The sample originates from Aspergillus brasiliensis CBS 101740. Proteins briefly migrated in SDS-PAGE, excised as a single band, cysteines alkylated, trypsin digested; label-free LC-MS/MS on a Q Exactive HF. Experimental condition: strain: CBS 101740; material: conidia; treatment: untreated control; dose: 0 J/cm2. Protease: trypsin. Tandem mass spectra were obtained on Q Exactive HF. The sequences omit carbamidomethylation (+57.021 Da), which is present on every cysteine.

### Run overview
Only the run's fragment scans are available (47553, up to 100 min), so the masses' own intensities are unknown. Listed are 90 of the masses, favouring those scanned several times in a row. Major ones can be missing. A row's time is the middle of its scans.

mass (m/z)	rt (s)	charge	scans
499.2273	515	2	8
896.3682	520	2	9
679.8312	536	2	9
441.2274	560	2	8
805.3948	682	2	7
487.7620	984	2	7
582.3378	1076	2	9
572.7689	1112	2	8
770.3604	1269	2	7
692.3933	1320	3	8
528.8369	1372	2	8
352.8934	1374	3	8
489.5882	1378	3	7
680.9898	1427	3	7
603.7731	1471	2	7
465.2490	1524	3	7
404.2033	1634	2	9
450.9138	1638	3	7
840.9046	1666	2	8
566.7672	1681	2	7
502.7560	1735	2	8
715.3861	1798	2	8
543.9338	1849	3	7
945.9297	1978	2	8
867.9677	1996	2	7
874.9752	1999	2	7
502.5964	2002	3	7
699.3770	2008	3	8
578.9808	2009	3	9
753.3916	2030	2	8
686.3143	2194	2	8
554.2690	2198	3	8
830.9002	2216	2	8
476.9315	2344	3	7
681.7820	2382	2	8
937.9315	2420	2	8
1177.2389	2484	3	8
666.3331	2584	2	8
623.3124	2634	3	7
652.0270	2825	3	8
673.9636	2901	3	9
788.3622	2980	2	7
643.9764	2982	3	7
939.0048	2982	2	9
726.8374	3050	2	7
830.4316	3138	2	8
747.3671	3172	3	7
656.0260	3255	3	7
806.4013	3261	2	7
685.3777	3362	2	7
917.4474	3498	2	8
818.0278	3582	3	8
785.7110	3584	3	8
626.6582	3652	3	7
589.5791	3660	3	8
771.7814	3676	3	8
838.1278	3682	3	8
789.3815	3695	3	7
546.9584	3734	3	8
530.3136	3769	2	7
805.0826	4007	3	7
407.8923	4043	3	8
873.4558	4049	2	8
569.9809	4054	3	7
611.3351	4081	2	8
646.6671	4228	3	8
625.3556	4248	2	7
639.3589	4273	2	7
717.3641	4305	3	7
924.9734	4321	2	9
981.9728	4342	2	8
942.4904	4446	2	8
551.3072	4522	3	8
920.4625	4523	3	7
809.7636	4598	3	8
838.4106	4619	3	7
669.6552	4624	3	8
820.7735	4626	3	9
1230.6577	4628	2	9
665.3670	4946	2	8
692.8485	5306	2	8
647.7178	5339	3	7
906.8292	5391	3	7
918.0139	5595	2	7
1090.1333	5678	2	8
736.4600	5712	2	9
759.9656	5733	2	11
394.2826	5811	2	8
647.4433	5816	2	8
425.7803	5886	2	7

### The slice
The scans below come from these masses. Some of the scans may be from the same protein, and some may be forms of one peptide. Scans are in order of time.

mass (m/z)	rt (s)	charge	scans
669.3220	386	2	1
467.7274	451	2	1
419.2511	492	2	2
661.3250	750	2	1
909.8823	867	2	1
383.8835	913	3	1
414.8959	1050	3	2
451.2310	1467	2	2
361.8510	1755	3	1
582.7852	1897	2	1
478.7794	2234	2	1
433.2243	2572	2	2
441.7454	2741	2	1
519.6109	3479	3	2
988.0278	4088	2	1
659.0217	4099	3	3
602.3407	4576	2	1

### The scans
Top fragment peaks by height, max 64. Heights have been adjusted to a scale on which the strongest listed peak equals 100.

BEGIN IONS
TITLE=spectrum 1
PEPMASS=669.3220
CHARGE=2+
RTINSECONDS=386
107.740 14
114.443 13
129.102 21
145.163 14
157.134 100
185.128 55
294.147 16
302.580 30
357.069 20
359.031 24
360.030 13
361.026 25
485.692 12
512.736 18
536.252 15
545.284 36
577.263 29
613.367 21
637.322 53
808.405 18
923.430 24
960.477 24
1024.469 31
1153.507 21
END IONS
Top candidate: ALETDETRGAM[Oxidation]K (confidence 90%)
What each peak is: y(1)-H2O at 129.102, a(2) at 157.134, b(2) at 185.128, y(2) at 294.147, y(9)²⁺ at 512.736, y(10)²⁺ at 577.263, precursor-CH4SO²⁺ at 637.322, y(7) at 808.405, y(8) at 923.430, y(9)-CH4SO at 960.477, y(9) at 1024.469, y(10) at 1153.507

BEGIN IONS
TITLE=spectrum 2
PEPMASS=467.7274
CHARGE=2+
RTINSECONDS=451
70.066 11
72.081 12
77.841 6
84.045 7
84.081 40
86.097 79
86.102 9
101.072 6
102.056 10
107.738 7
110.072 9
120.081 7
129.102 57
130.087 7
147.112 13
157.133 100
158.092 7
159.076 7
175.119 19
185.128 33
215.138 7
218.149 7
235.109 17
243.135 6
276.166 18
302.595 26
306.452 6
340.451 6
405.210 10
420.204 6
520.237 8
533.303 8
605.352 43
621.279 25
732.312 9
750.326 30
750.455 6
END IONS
Relative to scan 1, this peptide measures about 403.19 Da lighter. Recurring here: that scan's b(2). Shifted by that mass: that scan's y(7) to 405.210 (y(3) here), y(8) to 520.237 (y(4) here), y(9) to 621.279 (y(5) here), y(10) to 750.326 (y(6) here).
Top candidate: ALETDETR (confidence 99%)
What each peak is: Imm-E-H2O at 84.045, Imm-L/I at 86.097, Imm-E at 102.056, a(2) at 157.133, y(1)-NH3 at 158.092, y(1) at 175.119, b(2) at 185.128, internal-LE-CO at 215.138, internal-LE at 243.135, y(2) at 276.166, y(3) at 405.210, y(4) at 520.237, y(5) at 621.279, y(6)-H2O at 732.312, y(6) at 750.326

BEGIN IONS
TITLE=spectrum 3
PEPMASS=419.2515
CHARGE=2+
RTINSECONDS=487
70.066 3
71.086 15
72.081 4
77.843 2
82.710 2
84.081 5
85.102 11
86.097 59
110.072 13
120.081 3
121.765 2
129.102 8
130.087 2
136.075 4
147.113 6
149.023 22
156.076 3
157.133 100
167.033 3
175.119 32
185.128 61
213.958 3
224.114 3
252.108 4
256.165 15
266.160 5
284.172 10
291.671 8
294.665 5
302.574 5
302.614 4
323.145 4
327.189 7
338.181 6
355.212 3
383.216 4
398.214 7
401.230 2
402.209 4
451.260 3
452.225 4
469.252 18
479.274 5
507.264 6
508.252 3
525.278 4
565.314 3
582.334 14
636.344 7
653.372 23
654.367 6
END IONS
Top candidate: ALALANHK (confidence 99%)
What each peak is: Imm-K-NH3 at 84.081, Imm-L/I at 86.097, Imm-H at 110.072, y(1)-H2O at 129.102, y(1)-NH3 at 130.087, y(1) at 147.113, a(2) at 157.133, b(2) at 185.128, internal-NH-CO at 224.114, internal-NH at 252.108, b(3) at 256.165, y(2)-H2O at 266.160, y(2) at 284.172, y(5)²⁺ at 291.671, internal-ANH at 323.145, y(6)²⁺ at 327.189, y(3) at 398.214, y(4)-NH3 at 452.225, y(4) at 469.252, y(5)-NH3 at 565.314, y(5) at 582.334, y(6)-NH3 at 636.344, y(6) at 653.372

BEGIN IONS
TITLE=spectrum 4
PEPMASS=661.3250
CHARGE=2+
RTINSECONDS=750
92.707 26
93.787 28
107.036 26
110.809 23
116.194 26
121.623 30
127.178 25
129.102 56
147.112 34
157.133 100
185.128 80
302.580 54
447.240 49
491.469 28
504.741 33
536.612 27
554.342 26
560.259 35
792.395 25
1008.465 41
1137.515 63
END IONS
Relative to scan 1, this peptide measures about 15.99 Da lighter. Shared peaks include scan 1's b(2). Moved by the same mass, divided by the ion's charge: that scan's y(7) to 792.395, y(9) to 1008.465, y(9)²⁺ to 504.741, y(10) to 1137.515.
Top candidate: ALETDETRGAMK (confidence 90%)
What each peak is: y(1)-H2O at 129.102, y(1) at 147.112, a(2) at 157.133, b(2) at 185.128, y(9)²⁺ at 504.741, y(10)-H2O²⁺ at 560.259, y(7) at 792.395, y(9) at 1008.465, y(10) at 1137.515

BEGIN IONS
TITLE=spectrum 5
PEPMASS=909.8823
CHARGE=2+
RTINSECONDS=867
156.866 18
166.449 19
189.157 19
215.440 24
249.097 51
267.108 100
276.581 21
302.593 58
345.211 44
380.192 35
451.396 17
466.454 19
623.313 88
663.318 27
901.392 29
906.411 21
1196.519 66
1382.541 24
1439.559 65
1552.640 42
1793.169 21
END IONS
Top candidate: EHIGGCCVNEGCTPTK (confidence 90%)
What each peak is: b(2)-H2O at 249.097, b(2) at 267.108, y(3) at 345.211, b(3) at 380.192, y(6) at 663.318, y(8) at 906.411, y(12) at 1382.541, y(13) at 1439.559, y(14) at 1552.640

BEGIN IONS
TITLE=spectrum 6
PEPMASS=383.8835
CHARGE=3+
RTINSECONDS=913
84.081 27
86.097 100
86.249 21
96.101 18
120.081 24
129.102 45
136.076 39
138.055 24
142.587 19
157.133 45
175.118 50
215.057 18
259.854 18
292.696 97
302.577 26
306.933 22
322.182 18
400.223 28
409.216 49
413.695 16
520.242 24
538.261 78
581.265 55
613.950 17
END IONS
Top candidate: KRDIVESFR (confidence 99%)
What each peak is: Imm-K-NH3 at 84.081, Imm-L/I at 86.097, Imm-F at 120.081, y(1) at 175.118, y(2) at 322.182, b(3) at 400.223, y(3) at 409.216, y(4)-H2O at 520.242, y(4) at 538.261

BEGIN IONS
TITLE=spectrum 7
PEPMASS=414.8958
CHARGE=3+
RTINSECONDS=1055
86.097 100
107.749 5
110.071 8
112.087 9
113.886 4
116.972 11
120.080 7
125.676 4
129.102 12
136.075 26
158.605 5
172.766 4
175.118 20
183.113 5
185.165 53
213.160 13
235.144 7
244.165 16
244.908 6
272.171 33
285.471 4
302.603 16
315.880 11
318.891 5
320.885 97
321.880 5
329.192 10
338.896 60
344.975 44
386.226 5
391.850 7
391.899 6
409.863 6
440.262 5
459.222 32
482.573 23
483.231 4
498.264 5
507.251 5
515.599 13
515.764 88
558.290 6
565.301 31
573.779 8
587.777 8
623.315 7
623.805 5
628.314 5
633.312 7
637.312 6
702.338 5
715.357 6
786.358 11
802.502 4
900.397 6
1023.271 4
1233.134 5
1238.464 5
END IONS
Top candidate: IVINTGCRPGR (confidence 99%)
What each peak is: Imm-L/I at 86.097, Imm-R-NH3 at 112.087, y(1) at 175.118, a(2) at 185.165, b(2) at 213.160, y(3) at 329.192, y(8)²⁺ at 459.222, y(9)-NH3²⁺ at 507.251, y(9)²⁺ at 515.764, y(10)²⁺ at 565.301, y(6) at 702.338, y(7)-NH3 at 786.358, y(8)-NH3 at 900.397

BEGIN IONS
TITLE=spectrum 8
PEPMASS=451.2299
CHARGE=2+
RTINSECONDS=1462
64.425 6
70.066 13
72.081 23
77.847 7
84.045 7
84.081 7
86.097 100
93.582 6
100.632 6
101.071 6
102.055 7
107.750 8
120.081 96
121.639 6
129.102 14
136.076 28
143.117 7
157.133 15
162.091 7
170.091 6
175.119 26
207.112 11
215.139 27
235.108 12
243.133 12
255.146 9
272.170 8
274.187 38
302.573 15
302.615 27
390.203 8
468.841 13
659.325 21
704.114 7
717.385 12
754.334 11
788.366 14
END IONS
Top candidate: IENSWPR (confidence 55%); or other (confidence 45%)
What each peak is: Imm-P at 70.066, Imm-E-H2O at 84.045, Imm-L/I at 86.097, Imm-E at 102.055, y(1) at 175.119, a(2) at 215.139, b(2) at 243.133, y(2)-NH3 at 255.146, y(2) at 272.170, y(5) at 659.325, y(6) at 788.366

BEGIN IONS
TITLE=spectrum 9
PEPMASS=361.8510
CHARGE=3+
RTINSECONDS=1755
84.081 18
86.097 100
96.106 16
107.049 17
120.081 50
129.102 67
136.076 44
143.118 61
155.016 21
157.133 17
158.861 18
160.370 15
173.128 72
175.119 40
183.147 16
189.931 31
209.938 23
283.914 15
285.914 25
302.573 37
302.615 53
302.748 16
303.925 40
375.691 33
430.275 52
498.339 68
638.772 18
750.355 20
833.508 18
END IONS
Top candidate: no peptide assigned

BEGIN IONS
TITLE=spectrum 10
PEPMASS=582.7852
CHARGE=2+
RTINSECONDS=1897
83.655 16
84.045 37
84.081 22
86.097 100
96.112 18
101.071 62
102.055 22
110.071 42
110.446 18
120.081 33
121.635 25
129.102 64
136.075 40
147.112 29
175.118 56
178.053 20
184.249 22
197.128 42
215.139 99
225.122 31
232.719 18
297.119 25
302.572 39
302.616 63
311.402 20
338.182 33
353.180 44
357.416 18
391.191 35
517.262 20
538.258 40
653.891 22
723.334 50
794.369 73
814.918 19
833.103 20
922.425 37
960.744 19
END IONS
Top candidate: EIQANAFTDR (confidence 98%)
What each peak is: Imm-E-H2O at 84.045, Imm-L/I at 86.097, Imm-Q at 101.071, a(1) at 102.055, Imm-F at 120.081, y(1) at 175.118, a(2) at 215.139, b(2)-H2O at 225.122, b(3)-H2O at 353.180, y(3) at 391.191, y(4) at 538.258, y(6) at 723.334, y(7) at 794.369, y(8) at 922.425

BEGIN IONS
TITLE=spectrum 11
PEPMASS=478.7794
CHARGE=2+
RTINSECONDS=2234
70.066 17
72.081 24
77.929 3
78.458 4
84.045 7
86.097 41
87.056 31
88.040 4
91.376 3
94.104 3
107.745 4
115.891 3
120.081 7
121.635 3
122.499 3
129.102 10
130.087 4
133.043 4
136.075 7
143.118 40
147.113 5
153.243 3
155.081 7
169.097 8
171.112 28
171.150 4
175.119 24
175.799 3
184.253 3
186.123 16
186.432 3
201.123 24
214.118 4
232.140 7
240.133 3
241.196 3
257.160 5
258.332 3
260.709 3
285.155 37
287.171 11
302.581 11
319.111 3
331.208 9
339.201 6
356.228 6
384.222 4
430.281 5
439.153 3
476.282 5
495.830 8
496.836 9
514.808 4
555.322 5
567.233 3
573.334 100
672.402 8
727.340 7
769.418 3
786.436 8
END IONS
Top candidate: GLNVPSTLR (confidence 99%)
What each peak is: Imm-P at 70.066, Imm-V at 72.081, Imm-L/I at 86.097, Imm-N at 87.056, a(2) at 143.118, b(2) at 171.112, y(1) at 175.119, internal-NV-CO at 186.123, internal-NV at 214.118, a(3) at 257.160, b(3) at 285.155, y(5)²⁺ at 287.171, a(4) at 356.228, b(4) at 384.222, y(4) at 476.282, y(5)-H2O at 555.322, y(5) at 573.334, y(6) at 672.402, y(7)-NH3 at 769.418

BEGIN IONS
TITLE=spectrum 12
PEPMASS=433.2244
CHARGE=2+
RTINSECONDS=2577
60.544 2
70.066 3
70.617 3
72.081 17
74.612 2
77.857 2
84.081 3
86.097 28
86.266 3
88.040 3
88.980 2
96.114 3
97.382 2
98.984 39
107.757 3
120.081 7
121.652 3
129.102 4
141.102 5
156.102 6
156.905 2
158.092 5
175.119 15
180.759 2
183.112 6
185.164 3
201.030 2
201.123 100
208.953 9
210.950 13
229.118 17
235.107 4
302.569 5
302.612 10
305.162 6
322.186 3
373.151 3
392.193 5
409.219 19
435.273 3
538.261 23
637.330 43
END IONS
Relative to scan 6, the neutral mass is about 284.19 Da lighter. Shared peaks include that scan's y(1), y(2), y(3) and y(4).
Top candidate: DIVESFR (confidence 99%)
What each peak is: Imm-V at 72.081, Imm-L/I at 86.097, a(1) at 88.040, Imm-F at 120.081, y(1)-NH3 at 158.092, y(1) at 175.119, a(2) at 201.123, b(2) at 229.118, internal-SF at 235.107, y(2)-NH3 at 305.162, y(2) at 322.186, y(3)-NH3 at 392.193, y(3) at 409.219, y(4) at 538.261, y(5) at 637.330

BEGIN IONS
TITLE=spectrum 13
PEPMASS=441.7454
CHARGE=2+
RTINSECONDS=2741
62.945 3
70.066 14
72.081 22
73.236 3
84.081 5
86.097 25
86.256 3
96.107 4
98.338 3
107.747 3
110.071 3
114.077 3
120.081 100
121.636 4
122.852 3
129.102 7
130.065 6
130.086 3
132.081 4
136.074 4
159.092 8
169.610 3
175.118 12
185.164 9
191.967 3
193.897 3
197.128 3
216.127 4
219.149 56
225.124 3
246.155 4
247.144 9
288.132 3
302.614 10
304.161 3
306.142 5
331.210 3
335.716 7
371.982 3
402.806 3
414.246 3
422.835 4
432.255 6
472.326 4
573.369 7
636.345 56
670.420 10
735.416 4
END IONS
Top candidate: FVGFTVGR (confidence 99%)
What each peak is: Imm-V at 72.081, Imm-F at 120.081, y(1) at 175.118, a(2) at 219.149, b(2) at 247.144, internal-GFT-H2O at 288.132, b(3) at 304.161, internal-GFT at 306.142, y(3) at 331.210, y(4)-H2O at 414.246, y(4) at 432.255, y(6) at 636.345, y(7) at 735.416

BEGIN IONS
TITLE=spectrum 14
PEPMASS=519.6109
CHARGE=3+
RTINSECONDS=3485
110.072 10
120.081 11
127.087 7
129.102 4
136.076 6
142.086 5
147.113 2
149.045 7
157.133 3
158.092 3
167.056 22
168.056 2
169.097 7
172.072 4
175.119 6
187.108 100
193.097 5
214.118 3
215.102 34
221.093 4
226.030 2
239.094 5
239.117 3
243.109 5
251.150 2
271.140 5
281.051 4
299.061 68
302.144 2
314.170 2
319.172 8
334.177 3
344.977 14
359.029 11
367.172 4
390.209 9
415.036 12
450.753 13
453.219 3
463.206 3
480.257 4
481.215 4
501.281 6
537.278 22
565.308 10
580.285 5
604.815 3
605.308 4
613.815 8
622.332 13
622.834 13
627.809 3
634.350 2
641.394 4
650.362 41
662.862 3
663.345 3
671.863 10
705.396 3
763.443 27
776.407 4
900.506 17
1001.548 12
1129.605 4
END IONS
Top candidate: E[Methyl]AVNGATHILFASGR (confidence 90%)
What each peak is: Imm-H at 110.072, Imm-F at 120.081, y(1)-NH3 at 158.092, internal-NG at 172.072, y(1) at 175.119, a(2) at 187.108, internal-VN at 214.118, b(2) at 215.102, internal-NGA at 243.109, internal-HI at 251.150, internal-VNG at 271.140, y(3)-NH3 at 302.144, b(3) at 314.170, y(3) at 319.172, internal-GATH at 367.172, y(4) at 390.209, y(8)²⁺ at 450.753, y(9)²⁺ at 501.281, y(5) at 537.278, y(11)²⁺ at 565.308, y(12)-NH3²⁺ at 613.815, y(12)²⁺ at 622.332, y(12)²⁺ isotope at 622.834, y(6) at 650.362, y(13)-H2O²⁺ at 662.862, b(13)²⁺ at 663.345, y(13)²⁺ at 671.863, y(7) at 763.443, y(8) at 900.506, y(9) at 1001.548, y(11) at 1129.605

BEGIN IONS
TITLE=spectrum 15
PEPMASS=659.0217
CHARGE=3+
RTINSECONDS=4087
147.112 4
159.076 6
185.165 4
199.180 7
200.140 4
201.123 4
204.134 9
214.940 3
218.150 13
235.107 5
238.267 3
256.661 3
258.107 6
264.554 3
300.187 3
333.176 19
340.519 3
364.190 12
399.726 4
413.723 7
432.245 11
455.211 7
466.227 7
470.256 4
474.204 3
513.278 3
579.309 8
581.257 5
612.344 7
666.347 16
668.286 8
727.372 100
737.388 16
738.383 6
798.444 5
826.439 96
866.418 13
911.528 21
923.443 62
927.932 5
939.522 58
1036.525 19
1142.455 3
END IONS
Top candidate: LRDAGVDVIIGEASFVDAK (confidence 99%)
What each peak is: y(1) at 147.112, internal-AS at 159.076, y(2)-H2O at 200.140, y(2)-NH3 at 201.123, y(2) at 218.150, internal-SF at 235.107, internal-GEA at 258.107, y(3) at 333.176, b(7)²⁺ at 364.190, b(8)²⁺ at 413.723, y(4) at 432.245, b(5) at 513.278, y(5) at 579.309, b(6) at 612.344, y(6) at 666.347, b(7) at 727.372, y(7) at 737.388, a(8) at 798.444, b(8) at 826.439, y(8) at 866.418, a(9) at 911.528, y(9) at 923.443, b(9) at 939.522, y(10) at 1036.525

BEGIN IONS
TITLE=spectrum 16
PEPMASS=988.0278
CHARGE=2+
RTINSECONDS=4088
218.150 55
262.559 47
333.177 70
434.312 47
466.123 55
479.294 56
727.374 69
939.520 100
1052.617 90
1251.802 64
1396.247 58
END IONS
The same neutral mass as scan 15, in a different charge state and at about the same time. Shared peaks include scan 15's b(7), b(9), y(2) and y(3).
Top candidate: LRDAGVDVIIGEASFVDAK (confidence 90%)
What each peak is: y(2) at 218.150, y(3) at 333.177, b(7) at 727.374, b(9) at 939.520, b(10) at 1052.617

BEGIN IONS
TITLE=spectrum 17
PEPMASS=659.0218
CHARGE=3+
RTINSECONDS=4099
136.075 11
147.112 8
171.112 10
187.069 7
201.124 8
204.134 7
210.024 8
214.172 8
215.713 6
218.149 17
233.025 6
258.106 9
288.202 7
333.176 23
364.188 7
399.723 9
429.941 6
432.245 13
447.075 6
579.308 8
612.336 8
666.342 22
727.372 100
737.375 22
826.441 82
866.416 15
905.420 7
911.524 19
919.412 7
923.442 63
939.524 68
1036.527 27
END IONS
The same precursor as scan 15 and at about the same time. Shared peaks include that scan's y(3), y(4), y(5), y(6), y(7), y(8), y(9) and y(10).
Top candidate: LRDAGVDVIIGEASFVDAK (confidence 99%)
What each peak is: y(1) at 147.112, internal-IG at 171.112, internal-DA at 187.069, y(2)-NH3 at 201.124, y(2) at 218.149, internal-GEA at 258.106, y(3) at 333.176, b(7)²⁺ at 364.188, y(4) at 432.245, y(5) at 579.308, b(6) at 612.336, y(6) at 666.342, b(7) at 727.372, y(7) at 737.375, b(8) at 826.441, y(8) at 866.416, y(9)-H2O at 905.420, a(9) at 911.524, y(9) at 923.442, b(9) at 939.524, y(10) at 1036.527

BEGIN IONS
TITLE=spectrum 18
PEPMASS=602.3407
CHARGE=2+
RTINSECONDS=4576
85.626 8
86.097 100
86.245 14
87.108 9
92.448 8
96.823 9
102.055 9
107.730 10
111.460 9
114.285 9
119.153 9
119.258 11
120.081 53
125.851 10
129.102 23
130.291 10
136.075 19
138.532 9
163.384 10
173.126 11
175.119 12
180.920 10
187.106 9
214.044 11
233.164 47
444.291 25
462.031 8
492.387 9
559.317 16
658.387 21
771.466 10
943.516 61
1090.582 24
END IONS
Top candidate: IFGDLVDIGVR (confidence 99%)
What each peak is: Imm-L/I at 86.097, Imm-F at 120.081, y(1) at 175.119, a(2) at 233.164, y(4) at 444.291, y(5) at 559.317, y(6) at 658.387, y(7) at 771.466, y(9) at 943.516, y(10) at 1090.582

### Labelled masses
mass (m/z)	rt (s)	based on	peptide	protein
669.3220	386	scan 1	ALETDETRGAM[Oxidation]K	FAD/NAD(P)-binding domain-containing protein (A0A1L9UDZ1)
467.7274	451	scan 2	ALETDETR	FAD/NAD(P)-binding domain-containing protein (A0A1L9UDZ1)
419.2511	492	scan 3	ALALANHK	FAD/NAD(P)-binding domain-containing protein (A0A1L9UDZ1)
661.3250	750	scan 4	ALETDETRGAMK	FAD/NAD(P)-binding domain-containing protein (A0A1L9UDZ1)
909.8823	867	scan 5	EHIGGCCVNEGCTPTK	FAD/NAD(P)-binding domain-containing protein (A0A1L9UDZ1)
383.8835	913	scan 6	KRDIVESFR	FAD/NAD(P)-binding domain-containing protein (A0A1L9UDZ1)
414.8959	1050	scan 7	IVINTGCRPGR	FAD/NAD(P)-binding domain-containing protein (A0A1L9UDZ1)
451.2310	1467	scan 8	IENSWPR (uncertain)	Peptidase S59 domain-containing protein (A0A1L9UH29), if the peptide is right
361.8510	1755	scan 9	unknown	-
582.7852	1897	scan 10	EIQANAFTDR	Peptidase S59 domain-containing protein (A0A1L9UH29)
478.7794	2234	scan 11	GLNVPSTLR	Peptidase S59 domain-containing protein (A0A1L9UH29)
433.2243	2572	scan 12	DIVESFR	FAD/NAD(P)-binding domain-containing protein (A0A1L9UDZ1)
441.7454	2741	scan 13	FVGFTVGR	Peptidase S59 domain-containing protein (A0A1L9UH29)
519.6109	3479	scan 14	E[Methyl]AVNGATHILFASGR	FAD/NAD(P)-binding domain-containing protein (A0A1L9UDZ1)
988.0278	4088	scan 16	LRDAGVDVIIGEASFVDAK	FAD/NAD(P)-binding domain-containing protein (A0A1L9UDZ1)
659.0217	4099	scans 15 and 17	LRDAGVDVIIGEASFVDAK	FAD/NAD(P)-binding domain-containing protein (A0A1L9UDZ1)
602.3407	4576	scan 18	IFGDLVDIGVR	Peptidase S59 domain-containing protein (A0A1L9UH29)

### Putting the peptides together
- Scans 1, 2, 3, 4, 5, 6, 7, 12, 14, 15, 16 and 17: 9 peptides of FAD/NAD(P)-binding domain-containing protein (ASPBRDRAFT_56657, A0A1L9UDZ1). These scans cover residues 24-31, 38-53, 101-109, 116-134, 154-164, 277-291 and 412-423 of its 485 residues.
- Scans 10, 11, 13 and 18: 4 peptides of Peptidase S59 domain-containing protein (ASPBRDRAFT_178904, A0A1L9UH29). These scans cover residues 936-943, 965-975, 992-1000 and 1264-1273 of its 1990 residues. Scan 8 may belong here too.